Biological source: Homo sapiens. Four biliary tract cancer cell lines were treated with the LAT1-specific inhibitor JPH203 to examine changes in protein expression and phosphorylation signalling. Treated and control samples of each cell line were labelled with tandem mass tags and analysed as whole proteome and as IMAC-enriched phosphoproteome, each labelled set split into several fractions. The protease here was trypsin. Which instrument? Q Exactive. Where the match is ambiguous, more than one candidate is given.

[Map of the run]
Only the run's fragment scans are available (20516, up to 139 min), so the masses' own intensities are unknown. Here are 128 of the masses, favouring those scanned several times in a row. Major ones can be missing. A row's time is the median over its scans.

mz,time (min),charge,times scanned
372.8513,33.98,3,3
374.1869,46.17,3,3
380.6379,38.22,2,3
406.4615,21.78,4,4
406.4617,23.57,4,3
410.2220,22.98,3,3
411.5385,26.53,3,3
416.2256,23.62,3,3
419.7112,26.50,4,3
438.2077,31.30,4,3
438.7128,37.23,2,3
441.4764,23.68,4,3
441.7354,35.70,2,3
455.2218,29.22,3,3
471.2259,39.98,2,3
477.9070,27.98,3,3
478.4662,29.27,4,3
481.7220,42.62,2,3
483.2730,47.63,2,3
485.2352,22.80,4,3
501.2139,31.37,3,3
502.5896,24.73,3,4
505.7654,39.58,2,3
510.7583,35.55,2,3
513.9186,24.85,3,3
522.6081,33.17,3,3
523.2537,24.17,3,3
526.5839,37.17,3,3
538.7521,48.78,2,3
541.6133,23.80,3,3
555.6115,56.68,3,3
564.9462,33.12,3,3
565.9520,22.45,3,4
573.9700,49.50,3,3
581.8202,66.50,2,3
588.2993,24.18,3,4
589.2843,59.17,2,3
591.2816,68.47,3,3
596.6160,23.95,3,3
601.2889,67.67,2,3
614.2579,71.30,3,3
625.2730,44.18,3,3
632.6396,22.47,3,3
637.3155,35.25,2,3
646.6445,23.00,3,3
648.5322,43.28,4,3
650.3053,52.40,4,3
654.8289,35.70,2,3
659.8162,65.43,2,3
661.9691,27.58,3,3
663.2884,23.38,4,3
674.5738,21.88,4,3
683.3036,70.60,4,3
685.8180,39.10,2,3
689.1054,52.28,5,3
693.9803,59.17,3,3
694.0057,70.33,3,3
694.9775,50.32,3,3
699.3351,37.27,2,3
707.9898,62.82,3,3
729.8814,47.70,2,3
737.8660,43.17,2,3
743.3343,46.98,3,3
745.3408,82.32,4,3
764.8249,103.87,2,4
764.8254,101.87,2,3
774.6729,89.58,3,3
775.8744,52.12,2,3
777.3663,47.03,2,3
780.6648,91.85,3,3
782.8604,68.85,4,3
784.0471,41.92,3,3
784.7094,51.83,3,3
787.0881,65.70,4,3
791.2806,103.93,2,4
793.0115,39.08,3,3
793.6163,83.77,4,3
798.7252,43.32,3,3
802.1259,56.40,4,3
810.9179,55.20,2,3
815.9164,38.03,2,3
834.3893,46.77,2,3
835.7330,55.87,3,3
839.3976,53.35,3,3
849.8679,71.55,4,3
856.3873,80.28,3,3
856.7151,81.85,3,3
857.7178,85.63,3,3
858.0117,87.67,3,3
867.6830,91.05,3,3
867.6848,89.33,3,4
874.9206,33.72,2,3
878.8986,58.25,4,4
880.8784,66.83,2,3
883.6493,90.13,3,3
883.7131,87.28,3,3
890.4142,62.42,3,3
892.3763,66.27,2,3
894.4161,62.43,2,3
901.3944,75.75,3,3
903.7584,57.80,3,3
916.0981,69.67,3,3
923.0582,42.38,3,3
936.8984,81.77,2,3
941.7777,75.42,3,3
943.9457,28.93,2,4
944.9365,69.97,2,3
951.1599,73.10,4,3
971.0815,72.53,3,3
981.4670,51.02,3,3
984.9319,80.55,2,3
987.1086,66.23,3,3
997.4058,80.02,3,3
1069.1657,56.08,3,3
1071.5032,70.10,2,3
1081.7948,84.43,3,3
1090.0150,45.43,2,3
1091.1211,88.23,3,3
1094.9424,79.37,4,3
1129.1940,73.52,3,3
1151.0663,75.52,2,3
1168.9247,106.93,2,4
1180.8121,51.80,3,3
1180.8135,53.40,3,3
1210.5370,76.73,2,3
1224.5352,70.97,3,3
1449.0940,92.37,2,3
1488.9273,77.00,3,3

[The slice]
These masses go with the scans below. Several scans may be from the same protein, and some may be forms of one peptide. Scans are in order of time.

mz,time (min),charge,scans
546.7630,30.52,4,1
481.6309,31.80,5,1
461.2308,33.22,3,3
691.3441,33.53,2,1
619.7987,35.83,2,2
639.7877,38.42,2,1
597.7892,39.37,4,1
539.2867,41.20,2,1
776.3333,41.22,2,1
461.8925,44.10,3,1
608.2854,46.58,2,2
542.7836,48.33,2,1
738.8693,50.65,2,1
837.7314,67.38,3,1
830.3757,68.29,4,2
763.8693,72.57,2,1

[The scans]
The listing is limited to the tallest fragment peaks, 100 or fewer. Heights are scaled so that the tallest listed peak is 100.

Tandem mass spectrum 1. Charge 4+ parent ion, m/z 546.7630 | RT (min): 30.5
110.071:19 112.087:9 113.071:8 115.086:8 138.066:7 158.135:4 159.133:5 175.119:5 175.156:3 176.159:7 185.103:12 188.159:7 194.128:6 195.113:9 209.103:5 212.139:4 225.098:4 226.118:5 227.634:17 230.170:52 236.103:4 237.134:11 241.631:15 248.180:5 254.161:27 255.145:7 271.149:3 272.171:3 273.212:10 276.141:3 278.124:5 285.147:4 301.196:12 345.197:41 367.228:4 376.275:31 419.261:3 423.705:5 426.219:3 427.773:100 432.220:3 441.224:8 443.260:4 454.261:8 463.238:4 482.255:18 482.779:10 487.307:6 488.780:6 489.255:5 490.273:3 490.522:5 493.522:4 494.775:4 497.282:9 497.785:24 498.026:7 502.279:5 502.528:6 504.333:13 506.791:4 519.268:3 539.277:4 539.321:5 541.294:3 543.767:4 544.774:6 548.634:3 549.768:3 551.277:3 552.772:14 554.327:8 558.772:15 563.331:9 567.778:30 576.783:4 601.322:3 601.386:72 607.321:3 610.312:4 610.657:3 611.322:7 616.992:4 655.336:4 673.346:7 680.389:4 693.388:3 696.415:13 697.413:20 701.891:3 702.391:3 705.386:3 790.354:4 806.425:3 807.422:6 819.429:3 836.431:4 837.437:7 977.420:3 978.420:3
Possible sequences:
1) (+229.16)-DHSS(+79.97)SRPSS(+79.97)PRPQK(+229.16) (long shot, 35%)
2) (+229.16)-DHSSS(+79.97)RPSS(+79.97)PRPQK(+229.16) (long shot, 30%)
3) (+229.16)-DHS(+79.97)SSRPSS(+79.97)PRPQK(+229.16) (long shot, 30%)
Protein: BTB/POZ domain-containing protein 10 (BTBD10, Q9BSF8)
Explained peaks under the best match:
y1: 376.275
y2: 504.333
y3: 601.386
y3²⁺: 301.196
y5²⁺: 427.773
b1: 345.197
b2: 482.255
b2²⁺: 241.631
b3²⁺: 285.147
y2-NH3: 487.307
y5-NH3²⁺: 419.261
y8-H3PO4²⁺: 554.327
b3-H2O: 551.277
b3-H2O²⁺: 276.141
b6-H3PO4²⁺: 441.224
a2: 454.261
a3: 541.294
imm. H: 110.071
imm. R-NH3: 112.087
whole tag: 230.170

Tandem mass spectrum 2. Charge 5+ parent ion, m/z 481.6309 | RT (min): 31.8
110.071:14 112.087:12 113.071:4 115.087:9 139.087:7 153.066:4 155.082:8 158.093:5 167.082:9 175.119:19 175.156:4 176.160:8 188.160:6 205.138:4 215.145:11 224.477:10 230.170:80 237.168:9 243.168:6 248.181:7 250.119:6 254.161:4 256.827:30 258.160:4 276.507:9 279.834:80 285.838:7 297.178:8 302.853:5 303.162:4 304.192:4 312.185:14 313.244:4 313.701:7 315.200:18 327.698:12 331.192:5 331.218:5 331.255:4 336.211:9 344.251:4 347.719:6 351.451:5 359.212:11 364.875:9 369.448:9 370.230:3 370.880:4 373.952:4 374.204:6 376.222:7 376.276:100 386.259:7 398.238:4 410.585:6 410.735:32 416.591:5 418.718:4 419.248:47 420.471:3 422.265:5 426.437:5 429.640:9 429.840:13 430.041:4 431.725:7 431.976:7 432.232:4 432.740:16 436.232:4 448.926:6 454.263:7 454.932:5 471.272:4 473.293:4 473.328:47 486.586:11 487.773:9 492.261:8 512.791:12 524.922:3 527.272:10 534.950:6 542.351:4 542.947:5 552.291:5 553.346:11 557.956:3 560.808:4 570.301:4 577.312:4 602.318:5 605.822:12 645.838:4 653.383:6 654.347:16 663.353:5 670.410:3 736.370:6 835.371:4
Possible sequences:
1) (+229.16)-ERRPS(+79.97)PGEM(+15.99)RDQS(+79.97)PK(+229.16) (near certain, 99%)
Protein: Phostensin (PPP1R18, Q6NYC8)
Explained peaks:
y1: 376.276
y2: 473.328
y2²⁺: 237.168
b1: 359.212
b2²⁺: 258.160
b3²⁺: 336.211
b3³⁺: 224.477
b4³⁺: 256.827
y3-H3PO4: 542.351
y4-H3PO4: 670.410
y6-H3PO4²⁺: 471.272
b3-NH3²⁺: 327.698
b4-NH3²⁺: 376.222
b5-H3PO4²⁺: 419.248
b8-H3PO4²⁺: 560.808
a1: 331.218
imm. R-NH3: 112.087
whole tag: 230.170

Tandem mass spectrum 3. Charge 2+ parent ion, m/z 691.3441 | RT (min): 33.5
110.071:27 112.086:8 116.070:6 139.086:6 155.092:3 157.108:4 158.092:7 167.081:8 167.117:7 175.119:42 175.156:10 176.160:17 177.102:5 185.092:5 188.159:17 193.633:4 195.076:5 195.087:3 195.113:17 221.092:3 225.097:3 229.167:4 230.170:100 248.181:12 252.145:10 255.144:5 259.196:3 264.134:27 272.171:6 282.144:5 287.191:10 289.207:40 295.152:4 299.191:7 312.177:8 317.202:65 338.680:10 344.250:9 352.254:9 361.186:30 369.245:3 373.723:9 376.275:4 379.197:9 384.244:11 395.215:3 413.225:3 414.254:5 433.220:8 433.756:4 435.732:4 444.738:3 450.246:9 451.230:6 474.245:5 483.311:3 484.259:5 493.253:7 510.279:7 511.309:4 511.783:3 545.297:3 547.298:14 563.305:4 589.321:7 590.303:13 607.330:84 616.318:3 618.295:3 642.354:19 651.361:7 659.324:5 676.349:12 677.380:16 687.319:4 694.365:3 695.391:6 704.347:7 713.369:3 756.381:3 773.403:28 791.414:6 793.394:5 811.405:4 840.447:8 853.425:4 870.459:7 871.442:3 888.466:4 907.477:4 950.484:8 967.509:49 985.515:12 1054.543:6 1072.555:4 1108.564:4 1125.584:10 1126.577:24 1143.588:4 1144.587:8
Possible sequences:
1) (+229.16)-SPPPS(+79.97)PPTHR (near certain, 99%)
Protein: Nuclear envelope pore membrane protein POM 121 (POM121, Q96HA1)
Explained peaks:
y1: 175.119
y2: 312.177
y3: 413.225
y4: 510.279
y5: 607.330
b1: 317.202
b2: 414.254
b3: 511.309
y1-H2O: 157.108
y1-NH3: 158.092
y2-NH3: 295.152
y3-H2O: 395.215
y4-NH3: 493.253
y5-H2O: 589.321
y5-NH3: 590.303
y6-H3PO4: 676.349
y6-H3PO4²⁺: 338.680
y7-H3PO4: 773.403
y8-H3PO4: 870.459
y8-H3PO4²⁺: 435.732
y9-H3PO4: 967.509
y9-H3PO4²⁺: 484.259
b5-H3PO4: 677.380
a1: 289.207
a3: 483.311
parent-H3PO4²⁺: 642.354
internal PP-CO: 167.117
internal PP: 195.113
internal PPTH: 433.220
imm. H: 110.071
imm. R-NH3: 112.086
whole tag: 230.170

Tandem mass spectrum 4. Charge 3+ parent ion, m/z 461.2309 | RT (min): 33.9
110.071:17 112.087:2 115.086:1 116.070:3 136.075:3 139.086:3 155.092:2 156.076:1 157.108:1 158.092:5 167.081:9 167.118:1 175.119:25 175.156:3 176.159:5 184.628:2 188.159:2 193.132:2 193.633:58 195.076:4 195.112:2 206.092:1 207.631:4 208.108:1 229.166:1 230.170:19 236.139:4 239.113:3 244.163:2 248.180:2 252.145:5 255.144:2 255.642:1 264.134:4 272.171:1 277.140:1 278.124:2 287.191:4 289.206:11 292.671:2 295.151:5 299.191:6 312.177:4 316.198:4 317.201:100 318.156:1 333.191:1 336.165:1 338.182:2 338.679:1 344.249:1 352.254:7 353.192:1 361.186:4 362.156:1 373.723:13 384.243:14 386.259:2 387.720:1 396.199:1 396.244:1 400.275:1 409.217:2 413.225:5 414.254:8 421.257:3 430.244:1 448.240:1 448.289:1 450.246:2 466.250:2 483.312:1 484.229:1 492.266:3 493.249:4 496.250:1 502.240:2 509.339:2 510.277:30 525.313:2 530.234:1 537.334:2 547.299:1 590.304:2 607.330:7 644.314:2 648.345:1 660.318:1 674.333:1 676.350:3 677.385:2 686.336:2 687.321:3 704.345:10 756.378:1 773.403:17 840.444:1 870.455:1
Same neutral mass as scan 3, at another charge and at about the same time. Recurring here: scan 3's b1, b2, y1, y2, y3, y4 and y5.
Possible sequences:
1) (+229.16)-SPPPS(+79.97)PPTHR (near certain, 99%)
Protein: Nuclear envelope pore membrane protein POM 121 (POM121, Q96HA1)
Explained peaks:
y1: 175.119
y2: 312.177
y3: 413.225
y4: 510.277
y4²⁺: 255.642
y5: 607.330
b1: 317.201
b2: 414.254
y1-H2O: 157.108
y1-NH3: 158.092
y2-NH3: 295.151
y3-NH3: 396.199
y4-H2O: 492.266
y4-NH3: 493.249
y5-NH3: 590.304
y6-H3PO4: 676.350
y6-H3PO4²⁺: 338.679
y7-H3PO4: 773.403
y8-H3PO4: 870.455
b2-H2O: 396.244
b5-H3PO4: 677.385
a1: 289.206
a2: 386.259
a3: 483.312
internal PP-CO: 167.118
internal PP: 195.112
internal TH: 239.113
internal PTH-H2O: 318.156
internal PTH: 336.165
imm. H: 110.071
imm. R-NH3: 112.087
whole tag: 230.170

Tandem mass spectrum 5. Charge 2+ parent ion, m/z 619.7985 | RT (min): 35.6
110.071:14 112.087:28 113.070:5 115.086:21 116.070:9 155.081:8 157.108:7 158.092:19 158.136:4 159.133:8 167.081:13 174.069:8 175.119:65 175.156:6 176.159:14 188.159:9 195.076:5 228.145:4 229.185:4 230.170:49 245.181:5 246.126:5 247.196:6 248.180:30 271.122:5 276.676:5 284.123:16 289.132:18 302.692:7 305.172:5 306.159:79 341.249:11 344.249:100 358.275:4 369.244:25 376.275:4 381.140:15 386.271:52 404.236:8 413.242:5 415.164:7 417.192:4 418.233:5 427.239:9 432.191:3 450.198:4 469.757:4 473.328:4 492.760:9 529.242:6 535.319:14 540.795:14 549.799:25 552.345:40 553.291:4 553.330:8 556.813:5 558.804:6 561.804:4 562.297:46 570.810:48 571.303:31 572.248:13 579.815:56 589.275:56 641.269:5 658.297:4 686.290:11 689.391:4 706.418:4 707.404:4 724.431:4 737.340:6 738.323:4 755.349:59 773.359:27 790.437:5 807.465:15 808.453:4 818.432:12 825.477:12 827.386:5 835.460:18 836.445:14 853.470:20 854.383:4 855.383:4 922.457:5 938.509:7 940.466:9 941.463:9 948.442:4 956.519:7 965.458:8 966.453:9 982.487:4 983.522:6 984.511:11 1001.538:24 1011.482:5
Possible sequences:
1) (+229.16)-RPS(+79.97)PGEMR (near certain, 99%)
Protein: Phostensin (PPP1R18, Q6NYC8)
Explained peaks:
y1: 175.119
y2: 306.159
y5: 589.275
b1: 386.271
y1-H2O: 157.108
y1-NH3: 158.092
y2-NH3: 289.132
y3-H2O: 417.192
y5-NH3: 572.248
y6-H3PO4: 658.297
y7-H3PO4: 755.349
b3-H3PO4: 552.345
b5-H3PO4: 706.418
b6-H3PO4: 835.460
b6-H3PO4²⁺: 418.233
a1: 358.275
parent-H3PO4²⁺: 570.810
internal PGE: 284.123
internal PGEM: 415.164
imm. R-NH3: 112.087
whole tag: 230.170

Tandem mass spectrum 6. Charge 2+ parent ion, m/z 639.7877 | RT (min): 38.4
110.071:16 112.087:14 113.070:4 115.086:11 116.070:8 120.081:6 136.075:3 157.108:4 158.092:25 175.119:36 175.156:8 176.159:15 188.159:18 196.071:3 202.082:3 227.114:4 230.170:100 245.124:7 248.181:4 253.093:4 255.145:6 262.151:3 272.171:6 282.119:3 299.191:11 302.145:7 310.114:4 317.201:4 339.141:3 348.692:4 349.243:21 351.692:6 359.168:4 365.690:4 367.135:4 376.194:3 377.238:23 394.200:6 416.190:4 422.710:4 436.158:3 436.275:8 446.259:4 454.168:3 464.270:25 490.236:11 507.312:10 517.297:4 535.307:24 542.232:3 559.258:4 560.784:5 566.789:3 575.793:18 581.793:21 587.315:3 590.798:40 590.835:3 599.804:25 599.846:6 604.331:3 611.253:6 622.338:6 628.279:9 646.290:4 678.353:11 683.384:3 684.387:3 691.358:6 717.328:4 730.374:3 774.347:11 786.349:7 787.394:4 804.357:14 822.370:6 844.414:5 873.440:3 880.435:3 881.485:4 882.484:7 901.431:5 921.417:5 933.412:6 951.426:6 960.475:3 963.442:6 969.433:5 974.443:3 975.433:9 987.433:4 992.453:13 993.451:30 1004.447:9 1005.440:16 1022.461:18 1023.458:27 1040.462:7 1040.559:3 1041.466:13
Possible sequences:
1) (+229.16)-FSASS(+79.97)GGGGSR (near certain, 98%)
Protein: Eukaryotic translation initiation factor 4 gamma 2 (EIF4G2, P78344)
Explained peaks:
y1: 175.119
y2: 262.151
y4: 376.194
y6: 490.236
b1: 377.238
b2: 464.270
b3: 535.307
b4: 622.338
y1-H2O: 157.108
y1-NH3: 158.092
y2-NH3: 245.124
y3-NH3: 302.145
y4-NH3: 359.168
y5-NH3: 416.190
y7-H3PO4: 559.258
y8-H3PO4: 646.290
y9-H3PO4: 717.328
y10-H3PO4: 804.357
b2-H2O: 446.259
b3-H2O: 517.297
b4-H2O: 604.331
b5-H3PO4: 691.358
a1: 349.243
a2: 436.275
a3: 507.312
parent-H3PO4²⁺: 590.798
internal GGS: 202.082
imm. R-NH3: 112.087
imm. F: 120.081
whole tag: 230.170

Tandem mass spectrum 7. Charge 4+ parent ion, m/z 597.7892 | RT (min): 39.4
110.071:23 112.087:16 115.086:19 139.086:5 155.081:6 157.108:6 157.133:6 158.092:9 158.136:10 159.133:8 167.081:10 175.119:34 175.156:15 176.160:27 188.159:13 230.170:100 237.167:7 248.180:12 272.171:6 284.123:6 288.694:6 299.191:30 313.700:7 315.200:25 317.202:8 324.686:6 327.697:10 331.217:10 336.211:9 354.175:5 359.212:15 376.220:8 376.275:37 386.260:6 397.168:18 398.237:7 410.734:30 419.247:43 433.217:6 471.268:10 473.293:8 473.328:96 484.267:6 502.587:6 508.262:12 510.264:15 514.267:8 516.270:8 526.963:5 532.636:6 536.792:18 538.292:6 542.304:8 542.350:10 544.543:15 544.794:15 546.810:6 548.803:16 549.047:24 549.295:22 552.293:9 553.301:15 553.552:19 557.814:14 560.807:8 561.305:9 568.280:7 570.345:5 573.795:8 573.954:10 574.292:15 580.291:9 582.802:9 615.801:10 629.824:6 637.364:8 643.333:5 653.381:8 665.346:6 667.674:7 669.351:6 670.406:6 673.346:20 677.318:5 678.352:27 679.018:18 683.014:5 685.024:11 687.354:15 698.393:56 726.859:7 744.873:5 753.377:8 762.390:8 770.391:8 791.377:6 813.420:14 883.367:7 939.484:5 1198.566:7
Against scan 2, this peptide measures about 15.99 Da lighter. The peaks in common include that scan's b1, b3²⁺, y1, y2 and y2²⁺.
Possible sequences:
1) (+229.16)-ERRPS(+79.97)PGEMRDQS(+79.97)PK(+229.16) (near certain, 99%)
Protein: Phostensin (PPP1R18, Q6NYC8)
Explained peaks:
y1: 376.275
y2: 473.328
y2²⁺: 237.167
y14³⁺: 677.318
b1: 359.212
b3²⁺: 336.211
y3-H3PO4: 542.350
y4-H3PO4: 670.406
y6-H3PO4²⁺: 471.268
y7-H3PO4²⁺: 536.792
y9-H3PO4²⁺: 629.824
y10-H3PO4²⁺: 678.352
b3-NH3²⁺: 327.697
b4-NH3²⁺: 376.220
b5-H3PO4²⁺: 419.247
b8-H3PO4²⁺: 560.807
a1: 331.217
internal PGE: 284.123
imm. R-NH3: 112.087
whole tag: 230.170
b8-H3PO4²⁺ isotope: 561.305

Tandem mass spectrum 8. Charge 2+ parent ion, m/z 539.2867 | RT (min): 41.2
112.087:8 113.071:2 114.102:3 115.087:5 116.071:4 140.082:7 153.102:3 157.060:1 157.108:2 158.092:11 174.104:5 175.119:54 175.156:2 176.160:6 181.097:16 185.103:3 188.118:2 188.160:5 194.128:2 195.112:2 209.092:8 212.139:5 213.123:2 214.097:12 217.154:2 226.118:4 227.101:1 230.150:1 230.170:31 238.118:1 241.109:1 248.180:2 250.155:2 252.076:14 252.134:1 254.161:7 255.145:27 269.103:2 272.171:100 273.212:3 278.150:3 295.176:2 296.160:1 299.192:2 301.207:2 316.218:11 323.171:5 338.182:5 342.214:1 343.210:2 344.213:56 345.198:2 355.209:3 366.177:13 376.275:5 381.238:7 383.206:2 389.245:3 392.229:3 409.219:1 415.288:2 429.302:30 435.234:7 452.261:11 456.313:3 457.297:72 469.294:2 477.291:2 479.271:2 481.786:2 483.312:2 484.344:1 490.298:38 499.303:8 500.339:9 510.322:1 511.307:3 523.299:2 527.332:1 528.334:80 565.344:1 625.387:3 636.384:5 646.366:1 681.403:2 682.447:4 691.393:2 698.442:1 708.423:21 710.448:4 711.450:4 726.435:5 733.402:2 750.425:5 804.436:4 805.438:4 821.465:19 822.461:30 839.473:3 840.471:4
Possible sequences:
1) (+229.16)-NLAPT(+79.97)PR (near certain, 99%)
Protein: Interferon regulatory factor 2-binding protein 1 (IRF2BP1, Q8IU81)
Explained peaks:
y1: 175.119
y2: 272.171
b1: 344.213
b2: 457.297
b3: 528.334
b4: 625.387
y1-H2O: 157.108
y1-NH3: 158.092
y2-H2O: 254.161
y2-NH3: 255.145
y3-H3PO4: 355.209
y4-H3PO4: 452.261
y5-H3PO4: 523.299
y6-H3PO4: 636.384
b3-H2O: 510.322
b3-NH3: 511.307
b5-H3PO4: 708.423
a1: 316.218
a2: 429.302
a3: 500.339
parent-H3PO4²⁺: 490.298
imm. R-NH3: 112.087
whole tag: 230.170

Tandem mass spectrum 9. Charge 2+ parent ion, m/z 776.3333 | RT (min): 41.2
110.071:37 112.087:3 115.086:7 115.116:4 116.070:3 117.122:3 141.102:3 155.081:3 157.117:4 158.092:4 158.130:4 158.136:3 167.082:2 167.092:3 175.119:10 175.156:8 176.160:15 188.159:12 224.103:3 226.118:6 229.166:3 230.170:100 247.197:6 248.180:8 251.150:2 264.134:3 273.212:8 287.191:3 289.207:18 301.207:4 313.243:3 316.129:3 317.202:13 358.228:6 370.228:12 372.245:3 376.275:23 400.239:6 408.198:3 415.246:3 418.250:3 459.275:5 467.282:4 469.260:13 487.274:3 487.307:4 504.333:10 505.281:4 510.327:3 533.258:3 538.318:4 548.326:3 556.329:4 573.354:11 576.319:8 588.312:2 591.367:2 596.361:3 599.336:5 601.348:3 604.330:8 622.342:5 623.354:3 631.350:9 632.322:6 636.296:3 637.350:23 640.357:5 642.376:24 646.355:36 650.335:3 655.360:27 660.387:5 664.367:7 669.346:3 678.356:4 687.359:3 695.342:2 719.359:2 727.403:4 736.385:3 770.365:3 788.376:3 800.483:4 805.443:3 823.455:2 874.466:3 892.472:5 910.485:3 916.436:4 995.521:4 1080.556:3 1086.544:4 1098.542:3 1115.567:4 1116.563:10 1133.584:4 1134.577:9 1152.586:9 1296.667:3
Possible sequences:
1) (+229.16)-SM(+15.99)S(+79.97)YS(+79.97)SQK(+229.16) (toss-up, 45%)
2) (+229.16)-S(+79.97)M(+15.99)SYS(+79.97)SQK(+229.16) (long shot, 20%)
3) (+229.16)-SM(+15.99)S(+79.97)YSS(+79.97)QK(+229.16) (long shot, 10%)
4) (+229.16)-S(+79.97)M(+15.99)SYSS(+79.97)QK(+229.16) (long shot, 5%)
Protein: Palmitoyltransferase ZDHHC5 (ZDHHC5, Q9C0B5)
Explained peaks under the best match:
y1: 376.275
y2: 504.333
y3: 591.367
b1: 317.202
y2-NH3: 487.307
y3-H2O: 573.354
y4-H3PO4: 660.387
y5-H3PO4: 823.455
b2-CH4SO: 400.239
b3-H3PO4: 533.258
a1: 289.207
whole tag: 230.170

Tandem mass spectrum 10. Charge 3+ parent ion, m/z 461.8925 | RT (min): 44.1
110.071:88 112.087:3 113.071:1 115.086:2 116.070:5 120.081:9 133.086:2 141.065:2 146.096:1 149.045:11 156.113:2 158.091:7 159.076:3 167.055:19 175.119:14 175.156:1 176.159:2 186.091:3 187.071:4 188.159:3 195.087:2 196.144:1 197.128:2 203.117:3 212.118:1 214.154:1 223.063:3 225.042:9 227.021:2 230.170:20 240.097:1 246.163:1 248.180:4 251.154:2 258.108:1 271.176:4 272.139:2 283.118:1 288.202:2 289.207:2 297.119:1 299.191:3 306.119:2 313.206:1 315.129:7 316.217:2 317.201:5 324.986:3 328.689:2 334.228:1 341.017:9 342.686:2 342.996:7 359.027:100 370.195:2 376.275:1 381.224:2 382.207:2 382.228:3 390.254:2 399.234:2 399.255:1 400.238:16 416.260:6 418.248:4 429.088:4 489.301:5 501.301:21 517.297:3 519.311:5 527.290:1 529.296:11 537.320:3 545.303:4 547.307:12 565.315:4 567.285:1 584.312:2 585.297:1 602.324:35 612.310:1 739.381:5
Possible sequences:
1) (+229.16)-ST(+79.97)FHGEQLR (very likely, 90%)
2) (+229.16)-S(+79.97)TFHGEQLR (long shot, 5%)
Protein: Serine/threonine-protein kinase MARK1 (MARK1, Q9P0L2)
Explained peaks under the best match:
y1: 175.119
y2: 288.202
y3: 416.260
y4: 545.303
y5: 602.324
y6: 739.381
y6²⁺: 370.195
b1: 317.201
y1-NH3: 158.091
y2-NH3: 271.176
y3-NH3: 399.234
y4-H2O: 527.290
y5-H2O: 584.312
y5-NH3: 585.297
b2-H3PO4: 400.238
b3-H3PO4: 547.307
b4-H3PO4²⁺: 342.686
a1: 289.207
internal GEQ-H2O: 297.119
internal GEQ: 315.129
imm. H: 110.071
imm. R-NH3: 112.087
imm. F: 120.081
whole tag: 230.170

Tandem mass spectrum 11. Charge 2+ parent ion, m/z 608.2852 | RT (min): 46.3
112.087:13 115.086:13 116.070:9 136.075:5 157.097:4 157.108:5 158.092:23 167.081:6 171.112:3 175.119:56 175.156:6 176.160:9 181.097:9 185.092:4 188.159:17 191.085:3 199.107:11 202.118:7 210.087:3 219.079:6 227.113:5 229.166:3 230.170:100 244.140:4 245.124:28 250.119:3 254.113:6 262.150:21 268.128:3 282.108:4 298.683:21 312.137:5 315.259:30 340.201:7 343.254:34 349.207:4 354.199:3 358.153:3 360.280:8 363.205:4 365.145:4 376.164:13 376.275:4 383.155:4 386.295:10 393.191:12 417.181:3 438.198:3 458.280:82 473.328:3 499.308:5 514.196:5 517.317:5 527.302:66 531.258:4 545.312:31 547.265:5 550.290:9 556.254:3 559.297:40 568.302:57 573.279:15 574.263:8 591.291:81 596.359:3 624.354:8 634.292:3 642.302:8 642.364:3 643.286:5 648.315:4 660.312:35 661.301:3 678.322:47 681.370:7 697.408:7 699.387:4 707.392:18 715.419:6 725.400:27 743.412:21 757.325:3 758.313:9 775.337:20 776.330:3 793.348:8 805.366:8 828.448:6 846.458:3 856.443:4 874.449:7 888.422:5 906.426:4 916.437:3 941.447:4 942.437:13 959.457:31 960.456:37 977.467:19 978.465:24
Possible sequences:
1) (+229.16)-LDS(+79.97)PTMSR (near certain, 99%)
Protein: Sodium/hydrogen exchanger 1 (SLC9A1, P19634)
Explained peaks:
y1: 175.119
y2: 262.150
y3: 393.191
y5: 591.291
b1: 343.254
b2: 458.280
y1-H2O: 157.108
y1-NH3: 158.092
y2-H2O: 244.140
y2-NH3: 245.124
y3-NH3: 376.164
y5-H2O: 573.279
y5-NH3: 574.263
y6-H3PO4: 660.312
y7-H3PO4: 775.337
b3-H3PO4: 527.302
b4-H3PO4: 624.354
b5-H3PO4: 725.400
b5-H2O: 805.366
b6-H3PO4: 856.443
a1: 315.259
parent-H3PO4²⁺: 559.297
internal PT-CO: 171.112
internal PT-H2O: 181.097
internal MS-CO: 191.085
internal PT: 199.107
internal MS: 219.079
internal PTMS: 417.181
imm. R-NH3: 112.087
whole tag: 230.170

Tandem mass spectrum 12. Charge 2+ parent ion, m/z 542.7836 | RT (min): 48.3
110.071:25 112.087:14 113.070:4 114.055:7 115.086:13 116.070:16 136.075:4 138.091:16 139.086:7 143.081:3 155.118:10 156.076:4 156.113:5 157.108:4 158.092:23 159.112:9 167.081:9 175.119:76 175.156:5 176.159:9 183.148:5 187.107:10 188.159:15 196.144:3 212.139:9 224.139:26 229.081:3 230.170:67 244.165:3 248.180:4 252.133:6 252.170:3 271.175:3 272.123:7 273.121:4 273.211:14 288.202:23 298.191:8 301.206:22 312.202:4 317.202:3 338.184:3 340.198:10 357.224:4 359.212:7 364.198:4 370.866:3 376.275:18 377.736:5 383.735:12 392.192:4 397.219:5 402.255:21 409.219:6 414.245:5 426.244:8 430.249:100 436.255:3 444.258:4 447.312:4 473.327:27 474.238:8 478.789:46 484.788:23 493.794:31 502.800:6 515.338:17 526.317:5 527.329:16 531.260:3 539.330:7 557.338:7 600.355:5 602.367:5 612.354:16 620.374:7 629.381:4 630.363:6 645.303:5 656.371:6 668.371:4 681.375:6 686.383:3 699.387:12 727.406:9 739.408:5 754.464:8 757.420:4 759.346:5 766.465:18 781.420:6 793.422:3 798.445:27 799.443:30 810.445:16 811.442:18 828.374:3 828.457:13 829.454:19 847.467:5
Possible sequences:
1) (+229.16)-AELSS(+79.97)IR (toss-up, 55%)
2) (+229.16)-AEISS(+79.97)IR (long shot, 30%)
Protein: Isoform 2 of Pleckstrin homology domain-containing family A member 5 (PLEKHA5, Q9HAU0-2) (or a close relative)
Explained peaks under the best match:
y1: 175.119
y2: 288.202
b1: 301.206
b2: 430.249
b4: 630.363
y1-H2O: 157.108
y1-NH3: 158.092
y2-NH3: 271.175
y3-H3PO4: 357.224
y4-H3PO4: 444.258
y5-H3PO4: 557.338
y6-H3PO4: 686.383
b4-H2O: 612.354
b5-H3PO4: 699.387
a1: 273.211
a2: 402.255
a3: 515.338
a4: 602.367
parent-H3PO4²⁺: 493.794
imm. R-NH3: 112.087
whole tag: 230.170

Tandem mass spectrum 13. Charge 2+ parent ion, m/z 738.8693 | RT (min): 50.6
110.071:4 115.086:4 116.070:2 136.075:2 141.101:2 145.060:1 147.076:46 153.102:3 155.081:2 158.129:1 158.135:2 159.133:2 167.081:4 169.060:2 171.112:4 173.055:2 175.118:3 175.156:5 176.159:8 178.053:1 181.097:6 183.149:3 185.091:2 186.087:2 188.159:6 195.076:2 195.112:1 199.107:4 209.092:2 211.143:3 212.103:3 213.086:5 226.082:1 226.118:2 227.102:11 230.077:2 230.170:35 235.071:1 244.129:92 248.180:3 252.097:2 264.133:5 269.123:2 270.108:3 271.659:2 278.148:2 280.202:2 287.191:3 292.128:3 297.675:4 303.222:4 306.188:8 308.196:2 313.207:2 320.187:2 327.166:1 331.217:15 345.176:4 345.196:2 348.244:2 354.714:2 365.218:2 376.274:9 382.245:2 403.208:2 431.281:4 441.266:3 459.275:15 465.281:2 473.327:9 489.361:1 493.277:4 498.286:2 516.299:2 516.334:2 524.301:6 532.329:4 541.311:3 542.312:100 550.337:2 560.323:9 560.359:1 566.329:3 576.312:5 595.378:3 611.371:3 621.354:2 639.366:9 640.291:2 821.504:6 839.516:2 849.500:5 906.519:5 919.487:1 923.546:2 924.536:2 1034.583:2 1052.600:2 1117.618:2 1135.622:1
Possible sequences:
1) (+229.16)-TQT(+79.97)PPLGQTPQ (likely, 65%)
2) (+229.16)-TQTPPLGQT(+79.97)PQ (long shot, 30%)
Protein: Eukaryotic translation initiation factor 4 gamma 2 (EIF4G2, P78344)
Explained peaks under the best match:
y1: 147.076
y2: 244.129
y3: 345.176
b1: 331.217
b2: 459.275
b3: 640.291
y2-H2O: 226.118
y2-NH3: 227.102
y3-H2O: 327.166
b2-H2O: 441.266
b3-H3PO4: 542.312
b4-H3PO4: 639.366
b6-H3PO4: 849.500
b7-H3PO4: 906.519
b8-H3PO4: 1034.583
b9-H3PO4: 1135.622
a1: 303.222
a2: 431.281
internal LG: 171.112
internal TP-H2O: 181.097
internal PL-CO: 183.149
internal GQ: 186.087
internal PP: 195.112
internal TP: 199.107
internal PL: 211.143
internal PPL: 308.196
internal PPLG: 365.218
internal PPLGQ: 493.277
whole tag: 230.170

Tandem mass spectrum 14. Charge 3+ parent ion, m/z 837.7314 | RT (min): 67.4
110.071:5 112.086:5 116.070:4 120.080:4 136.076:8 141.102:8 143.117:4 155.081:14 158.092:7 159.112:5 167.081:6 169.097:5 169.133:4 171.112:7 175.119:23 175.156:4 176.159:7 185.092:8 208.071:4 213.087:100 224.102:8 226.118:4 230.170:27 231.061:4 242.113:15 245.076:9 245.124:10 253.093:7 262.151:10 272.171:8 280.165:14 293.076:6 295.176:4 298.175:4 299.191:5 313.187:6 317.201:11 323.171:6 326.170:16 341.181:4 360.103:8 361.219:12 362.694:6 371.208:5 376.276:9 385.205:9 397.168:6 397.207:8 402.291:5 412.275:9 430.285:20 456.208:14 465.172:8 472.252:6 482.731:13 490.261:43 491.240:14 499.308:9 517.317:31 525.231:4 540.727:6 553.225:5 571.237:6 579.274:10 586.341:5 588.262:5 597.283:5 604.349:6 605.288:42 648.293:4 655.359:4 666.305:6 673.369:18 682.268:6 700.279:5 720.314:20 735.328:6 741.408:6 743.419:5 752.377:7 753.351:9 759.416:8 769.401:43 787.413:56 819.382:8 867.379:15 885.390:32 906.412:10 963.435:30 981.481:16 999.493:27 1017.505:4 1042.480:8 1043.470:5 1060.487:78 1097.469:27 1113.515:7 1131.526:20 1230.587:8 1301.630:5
Possible sequences:
1) (+229.16)-SISS(+79.97)SNPDLAVAPGSVDDEVSR (toss-up, 45%)
2) (+229.16)-SISSS(+79.97)NPDLAVAPGSVDDEVSR (toss-up, 40%)
3) (+229.16)-SIS(+79.97)SSNPDLAVAPGSVDDEVSR (long shot, 10%)
Protein: Dedicator of cytokinesis protein 6 (DOCK6, Q96HP0)
Explained peaks under the best match:
y1: 175.119
y2: 262.151
y3: 361.219
y4: 490.261
y5: 605.288
y6: 720.314
y7: 819.382
y8: 906.412
y9: 963.435
y10: 1060.487
y11: 1131.526
y12: 1230.587
y13: 1301.630
b1: 317.201
b2: 430.285
b3: 517.317
b6: 885.390
b8: 1097.469
y1-NH3: 158.092
y2-NH3: 245.124
y4-H2O: 472.252
y5-NH3: 588.262
y10-H2O: 1042.480
y10-NH3: 1043.470
y11-H2O: 1113.515
b2-H2O: 412.275
b3-H2O: 499.308
b4-H3PO4: 586.341
b4-H2O: 666.305
b5-H3PO4: 673.369
b6-H3PO4: 787.413
b6-H2O: 867.379
b8-H3PO4: 999.493
a2: 402.291
internal AP-CO: 141.102
internal AV-CO: 143.117
internal PG: 155.081
internal AP: 169.097
internal AV: 171.112
internal PD-CO: 185.092
internal PD: 213.087
internal PGS-H2O: 224.102
internal APG: 226.118
internal DD: 231.061
internal PGS: 242.113
internal DE: 245.076
internal PDL: 326.170
internal PGSV: 341.181
internal DDE: 360.103
internal PDLA: 397.207
internal PGSVD: 456.208
internal PGSVDD: 571.237
imm. R-NH3: 112.086
whole tag: 230.170

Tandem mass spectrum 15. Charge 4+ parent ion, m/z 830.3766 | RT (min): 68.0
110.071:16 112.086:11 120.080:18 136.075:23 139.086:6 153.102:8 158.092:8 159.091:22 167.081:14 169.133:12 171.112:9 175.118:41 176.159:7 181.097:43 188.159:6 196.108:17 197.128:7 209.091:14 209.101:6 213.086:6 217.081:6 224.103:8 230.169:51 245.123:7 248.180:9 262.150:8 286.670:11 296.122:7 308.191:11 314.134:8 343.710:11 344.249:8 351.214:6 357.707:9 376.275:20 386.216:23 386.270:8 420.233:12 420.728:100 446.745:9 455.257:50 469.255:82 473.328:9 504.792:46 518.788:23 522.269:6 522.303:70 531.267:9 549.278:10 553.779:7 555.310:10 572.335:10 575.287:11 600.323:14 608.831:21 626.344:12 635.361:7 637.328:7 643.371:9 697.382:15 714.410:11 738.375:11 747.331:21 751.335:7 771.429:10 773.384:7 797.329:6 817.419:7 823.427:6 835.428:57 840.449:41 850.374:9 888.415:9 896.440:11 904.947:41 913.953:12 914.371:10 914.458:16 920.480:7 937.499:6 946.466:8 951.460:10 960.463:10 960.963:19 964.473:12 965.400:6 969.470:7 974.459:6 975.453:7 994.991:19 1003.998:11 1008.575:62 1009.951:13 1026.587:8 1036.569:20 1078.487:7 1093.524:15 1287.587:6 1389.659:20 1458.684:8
Possible sequences:
1) (+229.16)-RGEAAGS(+79.97)PVPT(+79.97)PPRS(+79.97)PAQEEPTDFLSR (near certain, 99%)
Protein: Bcl-2-like protein 12 (BCL2L12, Q9HB09)
Explained peaks:
y1: 175.118
y2: 262.150
y4: 522.303
y5: 637.328
y6: 738.375
y7: 835.428
y8: 964.473
y12: 1389.659
b1: 386.270
b3: 572.335
b3²⁺: 286.670
b4: 643.371
b5: 714.410
b5²⁺: 357.707
b6: 771.429
b6²⁺: 386.216
y1-NH3: 158.092
y2-NH3: 245.123
y7-H2O: 817.419
y8-H2O: 946.466
y13-H3PO4: 1458.684
y16-H3PO4²⁺: 904.947
b3-NH3: 555.310
b4-NH3: 626.344
b5-NH3: 697.382
b7-H3PO4: 840.449
b7-H3PO4²⁺: 420.728
b8-H3PO4: 937.499
b8-H3PO4²⁺: 469.255
b9-H3PO4: 1036.569
b9-H3PO4²⁺: 518.788
internal PV-CO: 169.133
internal PV: 197.128
internal TD: 217.081
internal PTD-H2O: 296.122
internal PTD: 314.134
internal PPR: 351.214
imm. R-NH3: 112.086
imm. F: 120.080
whole tag: 230.169

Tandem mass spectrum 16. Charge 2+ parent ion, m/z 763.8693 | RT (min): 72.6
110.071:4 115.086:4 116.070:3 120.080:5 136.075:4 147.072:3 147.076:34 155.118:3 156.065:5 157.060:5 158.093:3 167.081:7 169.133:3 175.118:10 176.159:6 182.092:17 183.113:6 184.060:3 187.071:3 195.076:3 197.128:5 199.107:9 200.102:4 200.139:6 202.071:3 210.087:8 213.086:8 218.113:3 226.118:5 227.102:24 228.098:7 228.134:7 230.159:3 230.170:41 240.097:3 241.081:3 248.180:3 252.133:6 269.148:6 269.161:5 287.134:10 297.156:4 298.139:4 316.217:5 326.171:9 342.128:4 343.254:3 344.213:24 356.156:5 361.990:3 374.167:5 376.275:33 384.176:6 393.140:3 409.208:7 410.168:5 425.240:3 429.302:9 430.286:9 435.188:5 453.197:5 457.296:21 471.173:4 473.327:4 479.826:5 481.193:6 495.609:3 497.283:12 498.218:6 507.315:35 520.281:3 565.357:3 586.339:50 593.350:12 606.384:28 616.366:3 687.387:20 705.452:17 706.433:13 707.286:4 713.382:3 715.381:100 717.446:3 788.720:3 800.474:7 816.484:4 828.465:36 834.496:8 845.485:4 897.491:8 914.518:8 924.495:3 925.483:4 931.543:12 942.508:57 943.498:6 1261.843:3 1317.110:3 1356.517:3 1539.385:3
Possible sequences:
1) (+229.16)-NLEELNIS(+79.97)SAQ (likely, 65%)
2) (+229.16)-NLEELNISS(+79.97)AQ (long shot, 35%)
Protein: Small ribosomal subunit protein uS17m (MRPS17, Q9Y2R5)
Explained peaks under the best match:
y1: 147.076
y2: 218.113
b1: 344.213
b2: 457.296
b3: 586.339
b4: 715.381
b5: 828.465
b6: 942.508
y2-H2O: 200.102
y3-H2O: 287.134
y4-H3PO4: 374.167
b6-H2O: 924.495
b6-NH3: 925.483
a1: 316.217
a2: 429.302
a4: 687.387
a5: 800.474
a6: 914.518
whole tag: 230.170

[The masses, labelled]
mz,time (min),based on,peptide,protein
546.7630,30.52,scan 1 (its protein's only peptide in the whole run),(+229.16)-DHSS(+79.97)SRPSS(+79.97)PRPQK(+229.16) (site uncertain),BTBD10 (rests on one peptide)
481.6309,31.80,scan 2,(+229.16)-ERRPS(+79.97)PGEM(+15.99)RDQS(+79.97)PK(+229.16),PPP1R18
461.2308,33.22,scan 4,(+229.16)-SPPPS(+79.97)PPTHR,POM121
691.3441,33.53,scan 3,(+229.16)-SPPPS(+79.97)PPTHR,POM121
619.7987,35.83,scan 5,(+229.16)-RPS(+79.97)PGEMR,PPP1R18
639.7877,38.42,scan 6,(+229.16)-FSASS(+79.97)GGGGSR,EIF4G2
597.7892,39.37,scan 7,(+229.16)-ERRPS(+79.97)PGEMRDQS(+79.97)PK(+229.16),PPP1R18
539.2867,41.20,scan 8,(+229.16)-NLAPT(+79.97)PR,IRF2BP1
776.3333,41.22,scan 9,(+229.16)-SM(+15.99)S(+79.97)YS(+79.97)SQK(+229.16) (site uncertain),ZDHHC5
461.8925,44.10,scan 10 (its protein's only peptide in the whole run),(+229.16)-ST(+79.97)FHGEQLR (site uncertain),MARK1 (rests on one peptide)
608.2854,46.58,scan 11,(+229.16)-LDS(+79.97)PTMSR,SLC9A1
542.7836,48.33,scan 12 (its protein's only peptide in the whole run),(+229.16)-AELSS(+79.97)IR (I or L uncertain),PLEKHA5 (or a close relative) (rests on one peptide)
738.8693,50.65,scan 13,(+229.16)-TQT(+79.97)PPLGQTPQ (site uncertain),EIF4G2
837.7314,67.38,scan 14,(+229.16)-SISS(+79.97)SNPDLAVAPGSVDDEVSR (site uncertain),DOCK6
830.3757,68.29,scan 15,(+229.16)-RGEAAGS(+79.97)PVPT(+79.97)PPRS(+79.97)PAQEEPTDFLSR,BCL2L12
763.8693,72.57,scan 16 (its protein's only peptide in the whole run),(+229.16)-NLEELNIS(+79.97)SAQ (site uncertain),MRPS17 (rests on one peptide)

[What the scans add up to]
- Scans 2, 5 and 7: 2 peptides of Phostensin (PPP1R18, Q6NYC8). These scans cover residues 121-135 of its 613 residues.
- Scans 6 and 13: 2 peptides of Eukaryotic translation initiation factor 4 gamma 2 (EIF4G2, P78344). These scans cover residues 13-23 and 506-516 of its 907 residues.